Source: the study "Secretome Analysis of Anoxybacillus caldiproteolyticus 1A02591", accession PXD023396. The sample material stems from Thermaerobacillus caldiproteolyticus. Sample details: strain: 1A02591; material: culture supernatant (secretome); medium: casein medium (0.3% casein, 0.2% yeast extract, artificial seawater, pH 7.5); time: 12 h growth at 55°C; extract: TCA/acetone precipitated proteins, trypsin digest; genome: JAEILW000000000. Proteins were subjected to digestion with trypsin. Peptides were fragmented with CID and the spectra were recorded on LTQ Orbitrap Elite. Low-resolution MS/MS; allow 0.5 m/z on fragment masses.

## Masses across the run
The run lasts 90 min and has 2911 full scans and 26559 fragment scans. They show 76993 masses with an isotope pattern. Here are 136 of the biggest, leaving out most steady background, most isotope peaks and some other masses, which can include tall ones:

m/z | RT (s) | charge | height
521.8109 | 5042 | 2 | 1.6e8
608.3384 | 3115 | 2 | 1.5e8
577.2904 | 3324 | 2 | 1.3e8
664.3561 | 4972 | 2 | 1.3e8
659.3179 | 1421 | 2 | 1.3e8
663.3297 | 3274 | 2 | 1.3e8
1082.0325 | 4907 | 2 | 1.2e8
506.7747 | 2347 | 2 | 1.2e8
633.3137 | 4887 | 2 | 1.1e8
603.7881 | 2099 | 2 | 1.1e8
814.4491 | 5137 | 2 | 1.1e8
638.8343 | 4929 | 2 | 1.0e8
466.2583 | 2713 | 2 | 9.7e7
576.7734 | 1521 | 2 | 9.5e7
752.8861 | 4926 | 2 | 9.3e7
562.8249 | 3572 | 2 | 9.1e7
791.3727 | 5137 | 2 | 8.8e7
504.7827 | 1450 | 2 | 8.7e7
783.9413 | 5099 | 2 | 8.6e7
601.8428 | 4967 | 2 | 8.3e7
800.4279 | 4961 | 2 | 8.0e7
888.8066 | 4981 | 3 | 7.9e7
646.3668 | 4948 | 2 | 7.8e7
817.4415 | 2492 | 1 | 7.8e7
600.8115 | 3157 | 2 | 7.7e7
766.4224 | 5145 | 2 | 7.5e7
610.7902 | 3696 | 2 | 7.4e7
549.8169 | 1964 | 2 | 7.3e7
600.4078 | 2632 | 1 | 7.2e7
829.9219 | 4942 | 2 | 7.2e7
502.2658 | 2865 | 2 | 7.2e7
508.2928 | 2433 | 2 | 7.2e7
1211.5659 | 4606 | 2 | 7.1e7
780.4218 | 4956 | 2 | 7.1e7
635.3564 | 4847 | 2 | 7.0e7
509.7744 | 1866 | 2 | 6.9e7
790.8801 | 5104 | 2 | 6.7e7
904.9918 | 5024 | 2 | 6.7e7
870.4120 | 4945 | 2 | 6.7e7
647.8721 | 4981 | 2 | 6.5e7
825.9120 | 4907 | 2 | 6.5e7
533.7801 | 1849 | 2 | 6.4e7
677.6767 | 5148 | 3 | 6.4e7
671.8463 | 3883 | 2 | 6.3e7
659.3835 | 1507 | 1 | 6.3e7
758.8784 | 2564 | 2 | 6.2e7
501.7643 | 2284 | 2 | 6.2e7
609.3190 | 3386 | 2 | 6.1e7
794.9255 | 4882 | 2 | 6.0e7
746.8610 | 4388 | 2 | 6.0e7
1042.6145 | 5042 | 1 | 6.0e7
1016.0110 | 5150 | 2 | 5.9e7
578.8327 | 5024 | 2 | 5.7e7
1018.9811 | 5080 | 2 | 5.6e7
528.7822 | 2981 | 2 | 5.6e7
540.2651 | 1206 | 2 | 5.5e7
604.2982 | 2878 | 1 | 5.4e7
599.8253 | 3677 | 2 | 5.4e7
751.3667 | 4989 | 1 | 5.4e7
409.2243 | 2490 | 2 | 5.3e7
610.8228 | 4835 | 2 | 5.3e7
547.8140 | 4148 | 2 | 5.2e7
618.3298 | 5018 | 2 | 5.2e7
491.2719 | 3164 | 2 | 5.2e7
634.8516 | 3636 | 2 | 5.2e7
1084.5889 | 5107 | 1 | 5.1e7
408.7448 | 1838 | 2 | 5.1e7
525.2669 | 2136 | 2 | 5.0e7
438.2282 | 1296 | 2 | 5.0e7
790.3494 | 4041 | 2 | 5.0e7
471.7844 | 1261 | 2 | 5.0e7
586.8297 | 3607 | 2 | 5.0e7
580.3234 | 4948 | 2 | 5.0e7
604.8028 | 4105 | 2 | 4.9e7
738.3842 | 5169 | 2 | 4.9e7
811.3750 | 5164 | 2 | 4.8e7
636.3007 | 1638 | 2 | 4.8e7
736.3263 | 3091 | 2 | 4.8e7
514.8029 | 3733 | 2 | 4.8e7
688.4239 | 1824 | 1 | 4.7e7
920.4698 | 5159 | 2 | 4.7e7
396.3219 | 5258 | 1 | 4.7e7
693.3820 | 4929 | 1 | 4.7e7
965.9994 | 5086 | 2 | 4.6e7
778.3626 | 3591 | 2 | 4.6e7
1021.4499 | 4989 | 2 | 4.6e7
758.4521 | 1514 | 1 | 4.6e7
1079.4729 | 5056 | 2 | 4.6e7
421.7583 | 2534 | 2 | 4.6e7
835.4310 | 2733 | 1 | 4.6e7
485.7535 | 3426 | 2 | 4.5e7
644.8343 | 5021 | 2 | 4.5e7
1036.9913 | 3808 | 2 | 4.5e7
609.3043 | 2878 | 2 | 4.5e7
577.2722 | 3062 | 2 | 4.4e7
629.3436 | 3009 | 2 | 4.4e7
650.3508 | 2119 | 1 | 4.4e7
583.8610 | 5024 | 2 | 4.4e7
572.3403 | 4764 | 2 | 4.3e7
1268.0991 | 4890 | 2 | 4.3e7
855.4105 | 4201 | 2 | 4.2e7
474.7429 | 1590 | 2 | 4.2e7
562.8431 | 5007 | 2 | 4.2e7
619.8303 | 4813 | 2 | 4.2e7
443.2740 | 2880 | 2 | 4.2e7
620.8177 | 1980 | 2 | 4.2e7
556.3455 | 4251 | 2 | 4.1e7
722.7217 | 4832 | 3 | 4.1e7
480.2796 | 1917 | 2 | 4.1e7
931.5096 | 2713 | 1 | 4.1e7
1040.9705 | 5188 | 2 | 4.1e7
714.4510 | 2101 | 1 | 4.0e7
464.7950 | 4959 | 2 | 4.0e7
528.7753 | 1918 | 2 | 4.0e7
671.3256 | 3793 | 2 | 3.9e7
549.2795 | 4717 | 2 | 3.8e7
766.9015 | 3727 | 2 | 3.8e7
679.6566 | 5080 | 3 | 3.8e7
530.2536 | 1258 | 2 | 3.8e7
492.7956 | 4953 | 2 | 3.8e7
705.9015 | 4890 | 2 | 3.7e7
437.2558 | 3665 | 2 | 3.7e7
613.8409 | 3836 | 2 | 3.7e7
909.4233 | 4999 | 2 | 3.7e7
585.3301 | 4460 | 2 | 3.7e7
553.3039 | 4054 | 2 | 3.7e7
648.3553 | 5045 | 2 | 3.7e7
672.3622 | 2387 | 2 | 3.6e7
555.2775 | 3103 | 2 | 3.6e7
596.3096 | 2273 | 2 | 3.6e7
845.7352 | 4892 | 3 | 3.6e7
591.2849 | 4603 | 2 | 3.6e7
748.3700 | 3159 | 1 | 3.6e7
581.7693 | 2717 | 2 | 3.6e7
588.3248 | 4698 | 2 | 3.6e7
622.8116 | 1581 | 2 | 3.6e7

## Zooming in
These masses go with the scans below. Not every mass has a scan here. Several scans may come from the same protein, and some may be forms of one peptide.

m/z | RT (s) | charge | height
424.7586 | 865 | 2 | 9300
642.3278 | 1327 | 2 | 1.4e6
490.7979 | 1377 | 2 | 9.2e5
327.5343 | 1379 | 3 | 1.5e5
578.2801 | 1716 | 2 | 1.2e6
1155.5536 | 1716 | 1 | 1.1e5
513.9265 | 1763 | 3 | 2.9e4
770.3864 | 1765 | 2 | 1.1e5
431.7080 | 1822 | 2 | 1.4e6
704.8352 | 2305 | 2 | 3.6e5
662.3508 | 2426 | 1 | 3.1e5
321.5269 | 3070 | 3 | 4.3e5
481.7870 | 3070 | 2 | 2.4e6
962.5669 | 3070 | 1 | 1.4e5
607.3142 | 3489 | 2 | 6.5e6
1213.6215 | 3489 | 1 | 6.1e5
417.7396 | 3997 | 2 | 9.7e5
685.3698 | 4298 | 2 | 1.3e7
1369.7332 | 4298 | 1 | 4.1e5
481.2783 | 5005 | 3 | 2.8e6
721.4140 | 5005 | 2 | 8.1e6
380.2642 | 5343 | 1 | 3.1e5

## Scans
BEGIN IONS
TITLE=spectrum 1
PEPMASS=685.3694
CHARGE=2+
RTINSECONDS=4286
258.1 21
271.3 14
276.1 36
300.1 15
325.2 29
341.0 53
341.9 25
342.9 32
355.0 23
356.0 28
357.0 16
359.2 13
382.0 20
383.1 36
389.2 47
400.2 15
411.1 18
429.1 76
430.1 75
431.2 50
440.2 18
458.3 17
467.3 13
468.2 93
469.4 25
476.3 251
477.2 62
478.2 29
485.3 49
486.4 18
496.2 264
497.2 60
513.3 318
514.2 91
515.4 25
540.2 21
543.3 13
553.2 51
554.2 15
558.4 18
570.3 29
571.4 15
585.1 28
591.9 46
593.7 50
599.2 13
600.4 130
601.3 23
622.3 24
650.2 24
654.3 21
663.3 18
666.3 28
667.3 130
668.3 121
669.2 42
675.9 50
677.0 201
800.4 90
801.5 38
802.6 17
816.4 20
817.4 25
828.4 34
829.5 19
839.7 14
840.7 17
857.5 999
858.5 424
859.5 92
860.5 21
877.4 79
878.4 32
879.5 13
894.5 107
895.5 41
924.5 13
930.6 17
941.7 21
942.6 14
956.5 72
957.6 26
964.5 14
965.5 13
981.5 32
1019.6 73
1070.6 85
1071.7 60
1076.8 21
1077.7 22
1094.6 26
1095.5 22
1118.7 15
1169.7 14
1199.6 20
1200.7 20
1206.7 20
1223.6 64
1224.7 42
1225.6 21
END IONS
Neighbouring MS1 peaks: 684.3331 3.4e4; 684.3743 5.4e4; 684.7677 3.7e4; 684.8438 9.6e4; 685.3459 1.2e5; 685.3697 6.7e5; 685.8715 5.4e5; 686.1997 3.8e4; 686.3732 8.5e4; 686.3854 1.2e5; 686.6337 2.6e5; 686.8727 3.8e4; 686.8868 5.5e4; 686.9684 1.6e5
Leading candidate: GIENVGNPISLEK [near certain]
From: Iron complex transport system substrate-binding protein (HNR31_002024, A0A7V9Z752, Thermaerobacillus caldiproteolyticus)
Fragment matches: 276.1 -> y2; 389.2 -> y3; 476.3 -> y4; 800.4 -> y7; 857.5 -> y8; 956.5 -> y9; 1070.6 -> y10; 1199.6 -> y11; 600.4 -> y11++; 513.3 -> b5; 570.3 -> b6; 894.5 -> b9; 981.5 -> b10; 1094.6 -> b11; 1223.6 -> b12; 258.1 -> y2-H2O; 496.2 -> b5-NH3; 553.2 -> b6-NH3; 666.3 -> b7-H2O; 667.3 -> b7-NH3; 877.4 -> b9-NH3; 485.3 -> a5; 477.2 -> y4 isotope; 497.2 -> b5-NH3 isotope; 514.2 -> b5 isotope; 554.2 -> b6-NH3 isotope; 801.5 -> y7 isotope; 858.5 -> y8 isotope; 878.4 -> b9-NH3 isotope; 895.5 -> b9 isotope; 957.6 -> y9 isotope; 1071.7 -> y10 isotope; 1095.5 -> b11 isotope; 1224.7 -> b12 isotope

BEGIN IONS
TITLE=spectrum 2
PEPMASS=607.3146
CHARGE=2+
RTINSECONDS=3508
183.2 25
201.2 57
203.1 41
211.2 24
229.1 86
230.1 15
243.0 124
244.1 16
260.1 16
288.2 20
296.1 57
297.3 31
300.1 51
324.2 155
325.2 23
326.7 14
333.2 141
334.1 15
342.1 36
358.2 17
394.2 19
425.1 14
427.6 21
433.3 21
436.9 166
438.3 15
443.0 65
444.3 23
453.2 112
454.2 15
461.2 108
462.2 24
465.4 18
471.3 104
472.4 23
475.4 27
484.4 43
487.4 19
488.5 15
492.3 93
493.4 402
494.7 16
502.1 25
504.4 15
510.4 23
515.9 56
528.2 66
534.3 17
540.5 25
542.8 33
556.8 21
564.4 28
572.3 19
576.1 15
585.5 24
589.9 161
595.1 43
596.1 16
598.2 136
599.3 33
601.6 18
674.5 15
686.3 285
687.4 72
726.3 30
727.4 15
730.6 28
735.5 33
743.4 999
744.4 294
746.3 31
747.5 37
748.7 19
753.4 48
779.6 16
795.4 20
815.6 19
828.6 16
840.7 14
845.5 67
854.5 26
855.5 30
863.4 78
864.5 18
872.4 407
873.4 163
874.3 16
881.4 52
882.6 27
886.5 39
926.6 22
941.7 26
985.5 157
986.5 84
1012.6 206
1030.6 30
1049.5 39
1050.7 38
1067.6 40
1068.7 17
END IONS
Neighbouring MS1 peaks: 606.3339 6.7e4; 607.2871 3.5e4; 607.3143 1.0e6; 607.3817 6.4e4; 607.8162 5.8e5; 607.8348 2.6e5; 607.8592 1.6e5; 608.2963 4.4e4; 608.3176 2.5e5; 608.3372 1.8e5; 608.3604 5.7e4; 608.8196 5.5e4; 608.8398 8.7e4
Leading candidate: EVIEGPQQWK [near certain]
From: Iron complex transport system substrate-binding protein (HNR31_002024, A0A7V9Z752, Thermaerobacillus caldiproteolyticus)
Fragment matches: 333.2 -> y2; 461.2 -> y3; 686.3 -> y5; 743.4 -> y6; 872.4 -> y7; 436.9 -> y7++; 985.5 -> y8; 493.4 -> y8++; 542.8 -> y9++; 229.1 -> b2; 342.1 -> b3; 471.3 -> b4; 528.2 -> b5; 753.4 -> b7; 881.4 -> b8; 726.3 -> y6-NH3; 211.2 -> b2-H2O; 324.2 -> b3-H2O; 453.2 -> b4-H2O; 863.4 -> b8-H2O; 1049.5 -> b9-H2O; 598.2 -> prec-H2O++; 454.2 -> b4-H2O isotope; 462.2 -> y3 isotope; 472.4 -> b4 isotope; 687.4 -> y5 isotope; 727.4 -> y6-NH3 isotope; 744.4 -> y6 isotope; 864.5 -> b8-H2O isotope; 873.4 -> y7 isotope; 986.5 -> y8 isotope

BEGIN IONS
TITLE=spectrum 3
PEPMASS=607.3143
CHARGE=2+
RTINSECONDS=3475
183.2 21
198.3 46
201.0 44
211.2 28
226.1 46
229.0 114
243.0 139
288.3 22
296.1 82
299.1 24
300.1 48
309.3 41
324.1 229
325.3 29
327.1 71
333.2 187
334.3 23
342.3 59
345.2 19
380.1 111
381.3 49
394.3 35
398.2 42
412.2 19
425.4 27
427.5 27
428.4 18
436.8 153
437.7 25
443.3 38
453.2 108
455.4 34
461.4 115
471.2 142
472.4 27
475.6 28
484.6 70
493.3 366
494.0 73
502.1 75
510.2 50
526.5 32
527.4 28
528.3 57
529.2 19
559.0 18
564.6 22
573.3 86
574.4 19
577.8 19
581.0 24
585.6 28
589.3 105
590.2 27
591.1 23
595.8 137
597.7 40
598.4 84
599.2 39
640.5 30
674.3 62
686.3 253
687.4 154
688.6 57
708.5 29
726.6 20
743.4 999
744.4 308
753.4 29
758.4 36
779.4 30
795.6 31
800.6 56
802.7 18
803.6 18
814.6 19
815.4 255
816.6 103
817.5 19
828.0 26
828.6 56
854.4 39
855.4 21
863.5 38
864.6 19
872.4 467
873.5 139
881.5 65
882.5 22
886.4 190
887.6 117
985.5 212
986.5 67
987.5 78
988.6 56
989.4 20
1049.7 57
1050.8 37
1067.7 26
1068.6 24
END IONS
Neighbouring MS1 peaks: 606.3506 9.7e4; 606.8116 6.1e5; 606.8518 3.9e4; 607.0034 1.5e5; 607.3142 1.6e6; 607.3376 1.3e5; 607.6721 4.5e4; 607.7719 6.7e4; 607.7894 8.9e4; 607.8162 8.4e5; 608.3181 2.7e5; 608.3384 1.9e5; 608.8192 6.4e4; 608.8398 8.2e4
The same precursor as scan 2. Recurring here: that scan's y2, y3, y5, y6, y7, y7++, y8 and y8++.
Leading candidate: EVIEGPQQWK [near certain]
From: Iron complex transport system substrate-binding protein (HNR31_002024, A0A7V9Z752, Thermaerobacillus caldiproteolyticus)
Fragment matches: 333.2 -> y2; 461.4 -> y3; 589.3 -> y4; 686.3 -> y5; 743.4 -> y6; 872.4 -> y7; 436.8 -> y7++; 985.5 -> y8; 493.3 -> y8++; 229.0 -> b2; 342.3 -> b3; 471.2 -> b4; 528.3 -> b5; 753.4 -> b7; 881.5 -> b8; 854.4 -> y7-H2O; 211.2 -> b2-H2O; 324.1 -> b3-H2O; 453.2 -> b4-H2O; 510.2 -> b5-H2O; 863.5 -> b8-H2O; 598.4 -> prec-H2O++; 472.4 -> b4 isotope; 529.2 -> b5 isotope; 590.2 -> y4 isotope; 744.4 -> y6 isotope; 864.6 -> b8-H2O isotope; 873.5 -> y7 isotope; 882.5 -> b8 isotope; 986.5 -> y8 isotope

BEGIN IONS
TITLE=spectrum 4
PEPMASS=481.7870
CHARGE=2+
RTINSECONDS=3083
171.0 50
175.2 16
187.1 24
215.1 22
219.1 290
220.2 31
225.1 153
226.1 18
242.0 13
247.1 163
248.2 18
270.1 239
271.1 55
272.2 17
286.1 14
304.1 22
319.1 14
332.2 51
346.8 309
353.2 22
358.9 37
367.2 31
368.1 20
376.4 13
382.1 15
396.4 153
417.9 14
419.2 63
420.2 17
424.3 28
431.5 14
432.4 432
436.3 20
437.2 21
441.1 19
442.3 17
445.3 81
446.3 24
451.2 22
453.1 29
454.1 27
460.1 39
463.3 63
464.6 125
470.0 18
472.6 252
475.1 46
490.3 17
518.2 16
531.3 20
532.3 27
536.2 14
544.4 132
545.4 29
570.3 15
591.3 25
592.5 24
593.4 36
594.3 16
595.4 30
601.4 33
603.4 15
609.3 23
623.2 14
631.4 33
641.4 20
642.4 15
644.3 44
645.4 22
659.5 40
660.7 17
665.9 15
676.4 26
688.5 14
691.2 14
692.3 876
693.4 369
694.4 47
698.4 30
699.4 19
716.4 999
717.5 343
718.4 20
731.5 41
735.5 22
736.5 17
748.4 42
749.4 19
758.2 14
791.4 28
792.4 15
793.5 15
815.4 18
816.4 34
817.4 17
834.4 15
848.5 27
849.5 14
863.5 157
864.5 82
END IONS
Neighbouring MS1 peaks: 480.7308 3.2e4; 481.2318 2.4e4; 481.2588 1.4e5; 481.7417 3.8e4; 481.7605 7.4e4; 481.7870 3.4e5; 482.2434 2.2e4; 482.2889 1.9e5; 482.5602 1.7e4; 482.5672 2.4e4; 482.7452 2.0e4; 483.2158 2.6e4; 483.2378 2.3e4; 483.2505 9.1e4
Leading candidate: VFGDVLGKK [near certain]
From: Iron complex transport system substrate-binding protein (HNR31_002024, A0A7V9Z752, Thermaerobacillus caldiproteolyticus)
Fragment matches: 332.2 -> y3; 445.3 -> y4; 544.4 -> y5; 716.4 -> y7; 863.5 -> y8; 432.4 -> y8++; 247.1 -> b2; 419.2 -> b4; 631.4 -> b6; 816.4 -> b8; 641.4 -> y6-H2O; 698.4 -> y7-H2O; 219.1 -> a2; 472.6 -> prec-H2O++; 420.2 -> b4 isotope; 446.3 -> y4 isotope; 545.4 -> y5 isotope; 717.5 -> y7 isotope; 817.4 -> b8 isotope; 864.5 -> y8 isotope

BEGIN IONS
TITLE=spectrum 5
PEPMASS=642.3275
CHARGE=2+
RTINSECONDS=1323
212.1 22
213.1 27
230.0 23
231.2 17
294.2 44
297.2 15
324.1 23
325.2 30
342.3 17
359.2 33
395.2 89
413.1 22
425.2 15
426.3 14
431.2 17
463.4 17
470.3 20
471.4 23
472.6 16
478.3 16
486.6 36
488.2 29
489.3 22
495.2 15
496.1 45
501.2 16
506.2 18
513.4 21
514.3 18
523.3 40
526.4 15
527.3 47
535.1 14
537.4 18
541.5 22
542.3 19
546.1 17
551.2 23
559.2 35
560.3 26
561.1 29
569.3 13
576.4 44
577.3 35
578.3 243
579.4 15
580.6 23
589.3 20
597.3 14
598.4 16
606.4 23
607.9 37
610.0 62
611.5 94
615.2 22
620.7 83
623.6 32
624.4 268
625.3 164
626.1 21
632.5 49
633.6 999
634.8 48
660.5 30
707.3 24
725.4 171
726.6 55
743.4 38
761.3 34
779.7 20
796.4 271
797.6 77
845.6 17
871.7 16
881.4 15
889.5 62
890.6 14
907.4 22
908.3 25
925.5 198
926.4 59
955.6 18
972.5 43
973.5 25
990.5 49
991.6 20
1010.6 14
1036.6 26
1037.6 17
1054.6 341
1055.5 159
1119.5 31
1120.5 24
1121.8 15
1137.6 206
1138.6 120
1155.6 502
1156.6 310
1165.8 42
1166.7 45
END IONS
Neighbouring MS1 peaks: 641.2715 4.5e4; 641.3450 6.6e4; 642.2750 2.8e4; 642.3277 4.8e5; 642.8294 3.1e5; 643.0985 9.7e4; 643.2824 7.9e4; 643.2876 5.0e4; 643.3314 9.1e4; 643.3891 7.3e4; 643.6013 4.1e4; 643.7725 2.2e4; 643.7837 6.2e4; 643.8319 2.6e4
Leading candidate: KTEEATTQTFK [near certain]
From: Iron complex transport system substrate-binding protein (HNR31_002024, A0A7V9Z752, Thermaerobacillus caldiproteolyticus)
Fragment matches: 294.2 -> y2; 395.2 -> y3; 523.3 -> y4; 624.4 -> y5; 725.4 -> y6; 796.4 -> y7; 925.5 -> y8; 1054.6 -> y9; 1155.6 -> y10; 578.3 -> y10++; 359.2 -> b3; 488.2 -> b4; 660.5 -> b6; 761.3 -> b7; 889.5 -> b8; 990.5 -> b9; 1137.6 -> b10; 606.4 -> y5-H2O; 707.3 -> y6-H2O; 907.4 -> y8-H2O; 212.1 -> b2-H2O; 213.1 -> b2-NH3; 471.4 -> b4-NH3; 743.4 -> b7-H2O; 972.5 -> b9-H2O; 1119.5 -> b10-H2O; 633.6 -> prec-H2O++; 726.6 -> y6 isotope; 797.6 -> y7 isotope; 890.6 -> b8 isotope; 926.4 -> y8 isotope; 991.6 -> b9 isotope; 1055.5 -> y9 isotope; 1156.6 -> y10 isotope

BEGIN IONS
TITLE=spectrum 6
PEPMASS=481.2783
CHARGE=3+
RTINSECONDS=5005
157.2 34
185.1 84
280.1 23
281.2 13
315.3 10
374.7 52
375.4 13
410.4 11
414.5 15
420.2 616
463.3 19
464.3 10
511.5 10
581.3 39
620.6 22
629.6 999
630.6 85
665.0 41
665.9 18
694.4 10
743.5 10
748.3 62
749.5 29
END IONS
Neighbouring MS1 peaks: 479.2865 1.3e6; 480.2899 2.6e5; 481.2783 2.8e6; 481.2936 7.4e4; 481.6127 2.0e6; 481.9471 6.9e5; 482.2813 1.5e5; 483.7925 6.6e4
Leading candidate: IAPTVVIPFGHYK [very likely]
From: Iron complex transport system substrate-binding protein (HNR31_002024, A0A7V9Z752, Thermaerobacillus caldiproteolyticus)
Fragment matches: 748.3 -> y6; 374.7 -> y6++; 629.6 -> y11++; 420.2 -> y11+++; 665.0 -> y12++; 185.1 -> b2; 581.3 -> b6; 694.4 -> b7; 157.2 -> a2; 749.5 -> y6 isotope

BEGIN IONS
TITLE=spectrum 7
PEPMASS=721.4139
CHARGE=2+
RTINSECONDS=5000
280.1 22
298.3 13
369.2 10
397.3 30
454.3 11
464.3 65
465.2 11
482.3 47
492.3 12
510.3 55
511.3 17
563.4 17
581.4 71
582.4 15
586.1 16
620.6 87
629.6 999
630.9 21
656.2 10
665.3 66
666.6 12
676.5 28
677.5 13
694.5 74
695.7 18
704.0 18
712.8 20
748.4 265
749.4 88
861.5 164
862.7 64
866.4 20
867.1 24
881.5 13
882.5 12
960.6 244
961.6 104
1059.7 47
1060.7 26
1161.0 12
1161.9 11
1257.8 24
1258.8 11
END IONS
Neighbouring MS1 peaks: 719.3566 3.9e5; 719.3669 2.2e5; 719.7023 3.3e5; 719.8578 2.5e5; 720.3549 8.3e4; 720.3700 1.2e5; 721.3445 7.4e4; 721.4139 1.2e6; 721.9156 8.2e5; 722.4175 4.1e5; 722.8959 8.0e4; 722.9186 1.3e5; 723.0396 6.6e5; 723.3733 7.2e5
Same neutral mass as scan 6, in a different charge state and at about the same time. Shared peaks include that scan's b6, b7, y6 and y11++.
Leading candidate: IAPTVVIPFGHYK [near certain]
From: Iron complex transport system substrate-binding protein (HNR31_002024, A0A7V9Z752, Thermaerobacillus caldiproteolyticus)
Fragment matches: 748.4 -> y6; 861.5 -> y7; 960.6 -> y8; 1059.7 -> y9; 1257.8 -> y11; 629.6 -> y11++; 482.3 -> b5; 581.4 -> b6; 694.5 -> b7; 620.6 -> y11-H2O++; 464.3 -> b5-H2O; 563.4 -> b6-H2O; 676.5 -> b7-H2O; 465.2 -> b5-H2O isotope; 582.4 -> b6 isotope; 677.5 -> b7-H2O isotope; 749.4 -> y6 isotope; 862.7 -> y7 isotope; 961.6 -> y8 isotope; 1060.7 -> y9 isotope; 1258.8 -> y11 isotope

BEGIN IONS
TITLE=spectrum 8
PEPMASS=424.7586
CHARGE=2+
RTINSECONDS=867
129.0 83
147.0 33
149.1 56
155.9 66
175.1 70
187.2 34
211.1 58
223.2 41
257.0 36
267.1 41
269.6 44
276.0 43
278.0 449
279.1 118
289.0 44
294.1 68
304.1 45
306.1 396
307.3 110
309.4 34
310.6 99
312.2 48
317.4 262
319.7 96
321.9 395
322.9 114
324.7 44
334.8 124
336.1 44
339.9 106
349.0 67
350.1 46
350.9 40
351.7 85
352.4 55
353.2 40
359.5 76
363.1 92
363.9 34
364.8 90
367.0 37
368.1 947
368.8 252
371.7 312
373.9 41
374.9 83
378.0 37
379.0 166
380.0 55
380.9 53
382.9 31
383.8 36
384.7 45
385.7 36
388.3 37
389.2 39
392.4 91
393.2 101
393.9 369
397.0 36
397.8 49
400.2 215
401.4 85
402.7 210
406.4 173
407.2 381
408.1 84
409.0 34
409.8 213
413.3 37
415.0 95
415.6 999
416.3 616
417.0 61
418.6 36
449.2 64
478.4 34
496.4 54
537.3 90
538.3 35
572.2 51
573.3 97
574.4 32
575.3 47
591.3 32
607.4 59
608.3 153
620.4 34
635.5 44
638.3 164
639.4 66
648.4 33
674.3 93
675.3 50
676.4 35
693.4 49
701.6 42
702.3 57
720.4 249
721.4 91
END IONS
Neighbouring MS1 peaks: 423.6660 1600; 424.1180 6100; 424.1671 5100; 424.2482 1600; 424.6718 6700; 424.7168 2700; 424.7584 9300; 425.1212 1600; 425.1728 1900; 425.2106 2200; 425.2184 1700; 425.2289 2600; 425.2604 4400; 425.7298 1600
Leading candidate: IPTHPKR [toss-up]
From: Iron complex transport system substrate-binding protein (HNR31_002024, A0A7V9Z752, Thermaerobacillus caldiproteolyticus), if the peptide is right
Fragment matches: 175.1 -> y1; 400.2 -> y3; 537.3 -> y4; 638.3 -> y5; 319.7 -> y5++; 368.1 -> y6++; 211.1 -> b2; 312.2 -> b3; 449.2 -> b4; 674.3 -> b6; 620.4 -> y5-H2O; 294.1 -> b3-H2O; 415.6 -> prec-H2O++; 538.3 -> y4 isotope; 639.4 -> y5 isotope; 675.3 -> b6 isotope

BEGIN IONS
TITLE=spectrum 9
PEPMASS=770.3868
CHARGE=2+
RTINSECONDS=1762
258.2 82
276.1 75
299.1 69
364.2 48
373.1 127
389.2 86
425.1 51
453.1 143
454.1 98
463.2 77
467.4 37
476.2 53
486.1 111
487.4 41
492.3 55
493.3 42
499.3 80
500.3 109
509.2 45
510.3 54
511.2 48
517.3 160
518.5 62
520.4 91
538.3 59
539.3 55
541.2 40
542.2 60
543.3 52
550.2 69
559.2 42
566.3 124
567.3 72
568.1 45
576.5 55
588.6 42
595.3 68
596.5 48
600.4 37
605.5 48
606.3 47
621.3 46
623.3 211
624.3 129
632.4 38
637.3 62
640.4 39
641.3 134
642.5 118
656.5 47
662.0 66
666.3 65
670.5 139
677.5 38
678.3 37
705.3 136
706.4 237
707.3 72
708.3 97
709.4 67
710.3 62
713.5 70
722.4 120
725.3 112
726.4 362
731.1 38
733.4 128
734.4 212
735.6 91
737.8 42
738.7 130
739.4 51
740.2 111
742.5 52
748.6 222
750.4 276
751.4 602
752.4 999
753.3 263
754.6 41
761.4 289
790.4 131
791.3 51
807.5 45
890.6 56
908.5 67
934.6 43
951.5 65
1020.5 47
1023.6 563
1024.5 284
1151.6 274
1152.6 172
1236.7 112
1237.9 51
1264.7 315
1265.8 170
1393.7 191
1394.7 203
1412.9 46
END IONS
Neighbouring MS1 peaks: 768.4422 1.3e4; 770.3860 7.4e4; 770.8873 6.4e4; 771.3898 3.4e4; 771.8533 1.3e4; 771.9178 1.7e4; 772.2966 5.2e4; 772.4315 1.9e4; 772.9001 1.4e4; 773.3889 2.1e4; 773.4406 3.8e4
Leading candidate: TVYRTEGTDQIEK [near certain]
From: Iron complex transport system substrate-binding protein (HNR31_002024, A0A7V9Z752, Thermaerobacillus caldiproteolyticus)
Fragment matches: 276.1 -> y2; 389.2 -> y3; 517.3 -> y4; 632.4 -> y5; 733.4 -> y6; 790.4 -> y7; 1020.5 -> y9; 670.5 -> y11++; 364.2 -> b3; 520.4 -> b4; 621.3 -> b5; 750.4 -> b6; 807.5 -> b7; 908.5 -> b8; 1023.6 -> b9; 1151.6 -> b10; 1264.7 -> b11; 1393.7 -> b12; 258.2 -> y2-H2O; 499.3 -> y4-H2O; 500.3 -> y4-NH3; 890.6 -> b8-H2O; 492.3 -> a4; 722.4 -> a6; 761.4 -> prec-H2O++; 791.3 -> y7 isotope; 1024.5 -> b9 isotope; 1152.6 -> b10 isotope; 1265.8 -> b11 isotope; 1394.7 -> b12 isotope

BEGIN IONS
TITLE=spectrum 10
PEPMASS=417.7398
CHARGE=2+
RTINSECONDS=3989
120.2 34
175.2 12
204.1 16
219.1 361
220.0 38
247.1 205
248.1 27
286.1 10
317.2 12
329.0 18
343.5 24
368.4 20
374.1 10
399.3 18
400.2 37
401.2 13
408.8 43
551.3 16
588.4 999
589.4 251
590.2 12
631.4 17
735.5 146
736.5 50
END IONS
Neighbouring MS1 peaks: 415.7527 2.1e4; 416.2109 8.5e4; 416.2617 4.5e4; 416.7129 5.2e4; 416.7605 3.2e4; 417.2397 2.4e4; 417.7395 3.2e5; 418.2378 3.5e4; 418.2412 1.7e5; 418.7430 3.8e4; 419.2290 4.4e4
Relative to scan 4, the neutral mass is about 128.09 Da lighter. The peaks in common include scan 4's b2 and b6. Moved by the same mass: scan 4's y3 to 204.1 (y2 here), y4 to 317.2 (y3 here), y7 to 588.4 (y6 here), y8 to 735.5 (y7 here).
Leading candidate: VFGDVLGK [likely]
From: Iron complex transport system substrate-binding protein (HNR31_002024, A0A7V9Z752, Thermaerobacillus caldiproteolyticus), if the peptide is right
Fragment matches: 204.1 -> y2; 317.2 -> y3; 588.4 -> y6; 735.5 -> y7; 247.1 -> b2; 631.4 -> b6; 286.1 -> b3-H2O; 219.1 -> a2; 408.8 -> prec-H2O++; 120.2 -> imm F; 589.4 -> y6 isotope; 736.5 -> y7 isotope

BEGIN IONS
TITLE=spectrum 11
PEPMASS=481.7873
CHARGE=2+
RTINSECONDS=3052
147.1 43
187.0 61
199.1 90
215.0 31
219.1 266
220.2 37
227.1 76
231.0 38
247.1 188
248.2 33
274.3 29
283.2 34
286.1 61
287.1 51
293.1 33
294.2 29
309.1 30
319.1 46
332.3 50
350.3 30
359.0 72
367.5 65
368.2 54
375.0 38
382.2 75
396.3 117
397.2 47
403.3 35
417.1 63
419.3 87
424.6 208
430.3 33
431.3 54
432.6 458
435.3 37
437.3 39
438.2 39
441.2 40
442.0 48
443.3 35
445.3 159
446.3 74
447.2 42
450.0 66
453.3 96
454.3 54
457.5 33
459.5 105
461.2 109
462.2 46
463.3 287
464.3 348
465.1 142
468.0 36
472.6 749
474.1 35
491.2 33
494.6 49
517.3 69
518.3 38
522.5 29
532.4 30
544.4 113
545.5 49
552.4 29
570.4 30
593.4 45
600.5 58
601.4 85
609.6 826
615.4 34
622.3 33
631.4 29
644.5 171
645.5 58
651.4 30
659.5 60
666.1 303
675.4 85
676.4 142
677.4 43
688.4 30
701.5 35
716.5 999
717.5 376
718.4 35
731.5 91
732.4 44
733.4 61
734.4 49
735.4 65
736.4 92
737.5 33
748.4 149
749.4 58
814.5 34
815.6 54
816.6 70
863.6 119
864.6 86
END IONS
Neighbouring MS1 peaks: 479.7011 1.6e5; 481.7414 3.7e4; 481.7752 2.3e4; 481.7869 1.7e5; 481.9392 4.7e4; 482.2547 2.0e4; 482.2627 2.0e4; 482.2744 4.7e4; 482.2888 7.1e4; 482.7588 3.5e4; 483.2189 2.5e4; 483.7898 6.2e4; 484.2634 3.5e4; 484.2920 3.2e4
Same precursor as scan 4. Recurring here: scan 4's b6, b8, y3, y4, y5, y7, y8 and y8++.
Leading candidate: VFGDVLGKK [near certain]
From: Iron complex transport system substrate-binding protein (HNR31_002024, A0A7V9Z752, Thermaerobacillus caldiproteolyticus)
Fragment matches: 147.1 -> y1; 332.3 -> y3; 445.3 -> y4; 544.4 -> y5; 659.5 -> y6; 716.5 -> y7; 863.6 -> y8; 432.6 -> y8++; 247.1 -> b2; 419.3 -> b4; 631.4 -> b6; 688.4 -> b7; 816.6 -> b8; 286.1 -> b3-H2O; 219.1 -> a2; 472.6 -> prec-H2O++; 545.5 -> y5 isotope; 717.5 -> y7 isotope

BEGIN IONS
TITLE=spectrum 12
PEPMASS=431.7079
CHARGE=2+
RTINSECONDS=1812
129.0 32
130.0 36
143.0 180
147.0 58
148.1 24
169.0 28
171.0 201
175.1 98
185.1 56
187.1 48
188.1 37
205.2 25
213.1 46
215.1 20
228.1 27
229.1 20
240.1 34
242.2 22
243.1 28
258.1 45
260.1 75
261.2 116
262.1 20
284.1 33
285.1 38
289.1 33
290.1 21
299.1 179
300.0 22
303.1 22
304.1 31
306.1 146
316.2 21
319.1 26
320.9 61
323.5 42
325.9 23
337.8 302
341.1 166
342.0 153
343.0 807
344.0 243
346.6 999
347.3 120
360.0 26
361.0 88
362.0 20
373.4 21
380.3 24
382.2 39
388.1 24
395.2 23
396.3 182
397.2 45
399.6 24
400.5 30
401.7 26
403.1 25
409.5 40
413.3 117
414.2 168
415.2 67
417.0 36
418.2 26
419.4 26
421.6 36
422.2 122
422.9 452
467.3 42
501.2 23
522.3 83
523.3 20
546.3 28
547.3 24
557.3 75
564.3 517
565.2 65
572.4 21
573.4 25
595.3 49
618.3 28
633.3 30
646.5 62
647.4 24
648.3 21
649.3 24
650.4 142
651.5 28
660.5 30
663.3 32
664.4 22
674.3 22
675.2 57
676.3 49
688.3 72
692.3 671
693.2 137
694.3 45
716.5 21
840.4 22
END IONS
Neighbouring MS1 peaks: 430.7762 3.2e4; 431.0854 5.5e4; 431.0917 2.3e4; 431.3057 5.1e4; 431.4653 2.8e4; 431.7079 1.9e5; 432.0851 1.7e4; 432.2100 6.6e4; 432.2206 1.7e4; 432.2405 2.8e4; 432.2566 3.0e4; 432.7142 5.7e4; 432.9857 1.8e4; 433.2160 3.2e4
Leading candidate: GIQEEMR [likely]
From: Iron complex transport system substrate-binding protein (HNR31_002024, A0A7V9Z752, Thermaerobacillus caldiproteolyticus), if the peptide is right
Fragment matches: 175.1 -> y1; 306.1 -> y2; 564.3 -> y4; 692.3 -> y5; 346.6 -> y5++; 171.0 -> b2; 299.1 -> b3; 557.3 -> b5; 688.3 -> b6; 289.1 -> y2-NH3; 674.3 -> y5-H2O; 675.2 -> y5-NH3; 337.8 -> y5-H2O++; 143.0 -> a2; 422.9 -> prec-H2O++; 565.2 -> y4 isotope; 693.2 -> y5 isotope

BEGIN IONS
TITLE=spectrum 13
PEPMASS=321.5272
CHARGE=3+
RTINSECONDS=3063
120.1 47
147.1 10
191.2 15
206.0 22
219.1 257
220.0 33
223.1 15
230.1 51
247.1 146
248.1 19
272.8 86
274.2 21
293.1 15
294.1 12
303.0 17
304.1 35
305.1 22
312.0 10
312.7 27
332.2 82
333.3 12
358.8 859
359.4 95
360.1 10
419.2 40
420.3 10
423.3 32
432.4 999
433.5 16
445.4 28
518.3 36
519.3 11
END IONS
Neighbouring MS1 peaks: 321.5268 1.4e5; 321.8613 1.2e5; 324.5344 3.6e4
The same neutral mass as scan 11, at another charge and at about the same time. Recurring here: that scan's b2, b4, y3, y4 and y8++.
Leading candidate: VFGDVLGKK [near certain]
From: Iron complex transport system substrate-binding protein (HNR31_002024, A0A7V9Z752, Thermaerobacillus caldiproteolyticus)
Fragment matches: 332.2 -> y3; 445.4 -> y4; 272.8 -> y5++; 358.8 -> y7++; 432.4 -> y8++; 247.1 -> b2; 304.1 -> b3; 419.2 -> b4; 518.3 -> b5; 423.3 -> y8-H2O++; 219.1 -> a2; 120.1 -> imm F; 420.3 -> b4 isotope; 519.3 -> b5 isotope

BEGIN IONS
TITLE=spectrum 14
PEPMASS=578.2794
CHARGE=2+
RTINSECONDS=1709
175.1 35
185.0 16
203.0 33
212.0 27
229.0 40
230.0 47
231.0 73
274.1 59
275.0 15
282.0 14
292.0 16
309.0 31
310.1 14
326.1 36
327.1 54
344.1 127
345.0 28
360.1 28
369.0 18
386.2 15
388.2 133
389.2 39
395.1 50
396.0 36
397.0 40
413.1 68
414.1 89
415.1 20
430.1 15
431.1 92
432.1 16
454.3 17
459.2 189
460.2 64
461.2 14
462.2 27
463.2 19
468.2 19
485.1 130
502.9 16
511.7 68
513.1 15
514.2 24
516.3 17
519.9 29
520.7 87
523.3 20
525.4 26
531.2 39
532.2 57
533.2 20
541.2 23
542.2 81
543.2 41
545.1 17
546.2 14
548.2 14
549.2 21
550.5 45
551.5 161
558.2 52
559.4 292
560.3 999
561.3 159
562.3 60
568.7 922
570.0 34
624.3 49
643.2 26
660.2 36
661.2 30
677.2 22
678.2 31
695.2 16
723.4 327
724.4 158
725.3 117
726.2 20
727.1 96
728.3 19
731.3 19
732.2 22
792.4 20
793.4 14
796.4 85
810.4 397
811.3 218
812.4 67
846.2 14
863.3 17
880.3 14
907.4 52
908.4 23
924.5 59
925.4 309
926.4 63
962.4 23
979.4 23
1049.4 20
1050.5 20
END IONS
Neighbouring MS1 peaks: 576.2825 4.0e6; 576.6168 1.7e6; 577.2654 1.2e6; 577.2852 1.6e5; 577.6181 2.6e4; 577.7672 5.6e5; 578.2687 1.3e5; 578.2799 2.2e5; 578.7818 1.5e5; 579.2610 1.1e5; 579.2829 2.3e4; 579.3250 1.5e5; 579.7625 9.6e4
Against scan 5, the neutral mass is about 128.10 Da lighter. Recurring here: that scan's y3, y5, y6, y7 and y8. Moved by the same mass: scan 5's b3 to 231.0 (b2 here), b4 to 360.1 (b3 here), b6 to 532.2 (b5 here).
Leading candidate: TEEATTQTFK [very likely]
From: Iron complex transport system substrate-binding protein (HNR31_002024, A0A7V9Z752, Thermaerobacillus caldiproteolyticus)
Fragment matches: 395.1 -> y3; 624.3 -> y5; 725.3 -> y6; 796.4 -> y7; 925.4 -> y8; 231.0 -> b2; 360.1 -> b3; 431.1 -> b4; 532.2 -> b5; 907.4 -> y8-H2O; 413.1 -> b4-H2O; 414.1 -> b4-NH3; 514.2 -> b5-H2O; 203.0 -> a2; 415.1 -> b4-NH3 isotope; 432.1 -> b4 isotope; 533.2 -> b5 isotope; 726.2 -> y6 isotope; 926.4 -> y8 isotope

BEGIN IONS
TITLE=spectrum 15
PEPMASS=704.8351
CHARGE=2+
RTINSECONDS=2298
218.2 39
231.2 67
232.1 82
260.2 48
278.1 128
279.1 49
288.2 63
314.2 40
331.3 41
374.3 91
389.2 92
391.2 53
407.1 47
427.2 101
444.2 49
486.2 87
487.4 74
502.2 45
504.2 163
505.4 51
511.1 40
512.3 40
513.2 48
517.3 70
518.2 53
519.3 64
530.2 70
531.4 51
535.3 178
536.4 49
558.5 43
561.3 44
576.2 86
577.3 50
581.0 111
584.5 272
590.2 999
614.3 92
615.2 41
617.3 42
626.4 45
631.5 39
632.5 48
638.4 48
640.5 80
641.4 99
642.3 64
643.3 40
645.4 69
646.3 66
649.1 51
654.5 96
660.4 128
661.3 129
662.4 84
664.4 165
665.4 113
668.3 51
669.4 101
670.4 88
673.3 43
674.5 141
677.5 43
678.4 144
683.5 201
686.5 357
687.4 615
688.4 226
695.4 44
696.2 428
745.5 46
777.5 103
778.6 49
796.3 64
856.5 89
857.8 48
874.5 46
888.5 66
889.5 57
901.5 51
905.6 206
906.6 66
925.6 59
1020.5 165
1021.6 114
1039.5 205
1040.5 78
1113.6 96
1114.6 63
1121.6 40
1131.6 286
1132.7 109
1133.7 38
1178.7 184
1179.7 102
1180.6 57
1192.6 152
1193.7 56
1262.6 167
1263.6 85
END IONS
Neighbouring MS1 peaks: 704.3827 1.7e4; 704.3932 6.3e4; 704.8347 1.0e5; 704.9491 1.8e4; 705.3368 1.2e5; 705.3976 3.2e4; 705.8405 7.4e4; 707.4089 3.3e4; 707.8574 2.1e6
Leading candidate: TEGTDQIEKEMK [near certain]
From: Iron complex transport system substrate-binding protein (HNR31_002024, A0A7V9Z752, Thermaerobacillus caldiproteolyticus)
Fragment matches: 278.1 -> y2; 407.1 -> y3; 535.3 -> y4; 664.4 -> y5; 777.5 -> y6; 905.6 -> y7; 1020.5 -> y8; 1121.6 -> y9; 561.3 -> y9++; 1178.7 -> y10; 590.2 -> y10++; 654.5 -> y11++; 231.2 -> b2; 288.2 -> b3; 389.2 -> b4; 504.2 -> b5; 745.5 -> b7; 874.5 -> b8; 1131.6 -> b10; 1262.6 -> b11; 517.3 -> y4-H2O; 888.5 -> y7-NH3; 486.2 -> b5-H2O; 614.3 -> b6-H2O; 856.5 -> b8-H2O; 1113.6 -> b10-H2O; 696.2 -> prec-H2O++; 505.4 -> b5 isotope; 536.4 -> y4 isotope; 778.6 -> y6 isotope; 906.6 -> y7 isotope; 1021.6 -> y8 isotope; 1132.7 -> b10 isotope; 1179.7 -> y10 isotope; 1263.6 -> b11 isotope

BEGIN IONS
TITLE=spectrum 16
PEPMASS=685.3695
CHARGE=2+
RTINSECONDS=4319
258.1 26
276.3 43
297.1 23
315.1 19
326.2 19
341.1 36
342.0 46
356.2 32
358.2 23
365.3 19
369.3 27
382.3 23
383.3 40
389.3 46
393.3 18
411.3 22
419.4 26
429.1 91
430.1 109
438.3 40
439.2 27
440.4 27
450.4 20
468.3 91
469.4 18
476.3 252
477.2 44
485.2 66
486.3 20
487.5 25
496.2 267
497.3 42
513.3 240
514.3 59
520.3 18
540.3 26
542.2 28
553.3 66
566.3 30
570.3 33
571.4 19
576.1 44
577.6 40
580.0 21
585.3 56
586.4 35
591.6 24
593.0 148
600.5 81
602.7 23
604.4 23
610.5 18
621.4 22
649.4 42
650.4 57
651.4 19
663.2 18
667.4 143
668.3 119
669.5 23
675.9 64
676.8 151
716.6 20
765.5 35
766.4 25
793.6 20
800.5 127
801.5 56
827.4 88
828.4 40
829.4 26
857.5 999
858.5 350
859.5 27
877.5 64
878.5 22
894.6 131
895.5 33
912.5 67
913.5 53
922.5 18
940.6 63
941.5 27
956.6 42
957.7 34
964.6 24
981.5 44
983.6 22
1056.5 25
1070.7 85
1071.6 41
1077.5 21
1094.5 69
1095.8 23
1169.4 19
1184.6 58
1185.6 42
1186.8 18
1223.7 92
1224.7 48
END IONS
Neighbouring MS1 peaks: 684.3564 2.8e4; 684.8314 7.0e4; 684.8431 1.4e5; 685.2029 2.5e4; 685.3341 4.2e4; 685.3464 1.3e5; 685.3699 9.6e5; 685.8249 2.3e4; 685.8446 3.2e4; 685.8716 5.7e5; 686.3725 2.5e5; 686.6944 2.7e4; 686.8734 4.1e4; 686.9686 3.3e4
The same precursor as scan 1. Recurring here: that scan's y2, y3, y4, y7, y8, y9, y10 and y11++.
Leading candidate: GIENVGNPISLEK [near certain]
From: Iron complex transport system substrate-binding protein (HNR31_002024, A0A7V9Z752, Thermaerobacillus caldiproteolyticus)
Fragment matches: 276.3 -> y2; 389.3 -> y3; 476.3 -> y4; 800.5 -> y7; 857.5 -> y8; 956.6 -> y9; 1070.7 -> y10; 600.5 -> y11++; 513.3 -> b5; 570.3 -> b6; 894.6 -> b9; 981.5 -> b10; 1223.7 -> b12; 496.2 -> b5-NH3; 553.3 -> b6-NH3; 667.4 -> b7-NH3; 877.5 -> b9-NH3; 1077.5 -> b11-NH3; 485.2 -> a5; 477.2 -> y4 isotope; 497.3 -> b5-NH3 isotope; 514.3 -> b5 isotope; 801.5 -> y7 isotope; 858.5 -> y8 isotope; 878.5 -> b9-NH3 isotope; 895.5 -> b9 isotope; 1071.6 -> y10 isotope; 1224.7 -> b12 isotope

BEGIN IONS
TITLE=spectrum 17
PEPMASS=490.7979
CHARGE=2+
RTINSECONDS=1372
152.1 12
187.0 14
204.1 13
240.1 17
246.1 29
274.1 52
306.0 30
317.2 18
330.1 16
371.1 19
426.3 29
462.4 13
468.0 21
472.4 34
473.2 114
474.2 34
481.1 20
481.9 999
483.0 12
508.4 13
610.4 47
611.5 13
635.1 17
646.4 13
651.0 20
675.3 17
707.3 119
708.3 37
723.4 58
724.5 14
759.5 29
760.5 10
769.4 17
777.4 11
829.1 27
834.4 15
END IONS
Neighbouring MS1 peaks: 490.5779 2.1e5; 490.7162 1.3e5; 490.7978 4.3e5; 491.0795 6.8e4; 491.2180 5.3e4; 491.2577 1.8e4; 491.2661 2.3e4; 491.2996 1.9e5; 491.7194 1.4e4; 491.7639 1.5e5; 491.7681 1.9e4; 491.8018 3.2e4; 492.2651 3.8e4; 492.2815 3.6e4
Leading candidate: EKLHGVIGK [near certain]
From: Iron complex transport system substrate-binding protein (HNR31_002024, A0A7V9Z752, Thermaerobacillus caldiproteolyticus)
Fragment matches: 317.2 -> y3; 473.2 -> y5; 610.4 -> y6; 723.4 -> y7; 426.3 -> y8++; 759.5 -> b7-H2O; 481.9 -> prec-H2O++; 474.2 -> y5 isotope; 611.5 -> y6 isotope; 724.5 -> y7 isotope; 760.5 -> b7-H2O isotope

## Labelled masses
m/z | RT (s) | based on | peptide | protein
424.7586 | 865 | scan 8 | IPTHPKR (only a guess) | Iron complex transport system substrate-binding protein (A0A7V9Z752), if the peptide is right
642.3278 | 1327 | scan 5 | KTEEATTQTFK | Iron complex transport system substrate-binding protein (A0A7V9Z752)
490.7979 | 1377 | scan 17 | EKLHGVIGK | Iron complex transport system substrate-binding protein (A0A7V9Z752)
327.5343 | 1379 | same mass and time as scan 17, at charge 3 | EKLHGVIGK | Iron complex transport system substrate-binding protein (A0A7V9Z752)
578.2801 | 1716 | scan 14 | TEEATTQTFK | Iron complex transport system substrate-binding protein (A0A7V9Z752)
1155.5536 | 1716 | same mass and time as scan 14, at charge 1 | TEEATTQTFK | Iron complex transport system substrate-binding protein (A0A7V9Z752)
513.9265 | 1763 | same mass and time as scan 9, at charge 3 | TVYRTEGTDQIEK | Iron complex transport system substrate-binding protein (A0A7V9Z752)
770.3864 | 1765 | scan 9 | TVYRTEGTDQIEK | Iron complex transport system substrate-binding protein (A0A7V9Z752)
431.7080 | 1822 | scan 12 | GIQEEMR (uncertain) | Iron complex transport system substrate-binding protein (A0A7V9Z752), if the peptide is right
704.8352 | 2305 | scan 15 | TEGTDQIEKEMK | Iron complex transport system substrate-binding protein (A0A7V9Z752)
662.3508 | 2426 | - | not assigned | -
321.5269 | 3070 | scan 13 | VFGDVLGKK | Iron complex transport system substrate-binding protein (A0A7V9Z752)
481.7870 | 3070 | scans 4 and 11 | VFGDVLGKK | Iron complex transport system substrate-binding protein (A0A7V9Z752)
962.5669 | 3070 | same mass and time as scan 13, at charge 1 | VFGDVLGKK | Iron complex transport system substrate-binding protein (A0A7V9Z752)
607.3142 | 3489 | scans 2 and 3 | EVIEGPQQWK | Iron complex transport system substrate-binding protein (A0A7V9Z752)
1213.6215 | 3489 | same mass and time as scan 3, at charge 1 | EVIEGPQQWK | Iron complex transport system substrate-binding protein (A0A7V9Z752)
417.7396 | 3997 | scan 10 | VFGDVLGK (uncertain) | Iron complex transport system substrate-binding protein (A0A7V9Z752), if the peptide is right
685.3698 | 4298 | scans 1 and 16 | GIENVGNPISLEK | Iron complex transport system substrate-binding protein (A0A7V9Z752)
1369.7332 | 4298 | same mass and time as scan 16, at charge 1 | GIENVGNPISLEK | Iron complex transport system substrate-binding protein (A0A7V9Z752)
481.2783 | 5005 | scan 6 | IAPTVVIPFGHYK | Iron complex transport system substrate-binding protein (A0A7V9Z752)
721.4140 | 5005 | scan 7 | IAPTVVIPFGHYK | Iron complex transport system substrate-binding protein (A0A7V9Z752)
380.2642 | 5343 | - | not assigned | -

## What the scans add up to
- Scans 1, 2, 3, 4, 5, 6, 7, 9, 11, 13, 14, 15, 16 and 17: 9 peptides of Iron complex transport system substrate-binding protein (HNR31_002024, A0A7V9Z752, Thermaerobacillus caldiproteolyticus). These scans cover residues 40-50, 103-115, 138-150, 158-166, 185-193, 236-245 and 263-278 of its 327 residues. Scans 8, 10 and 12 may belong here too.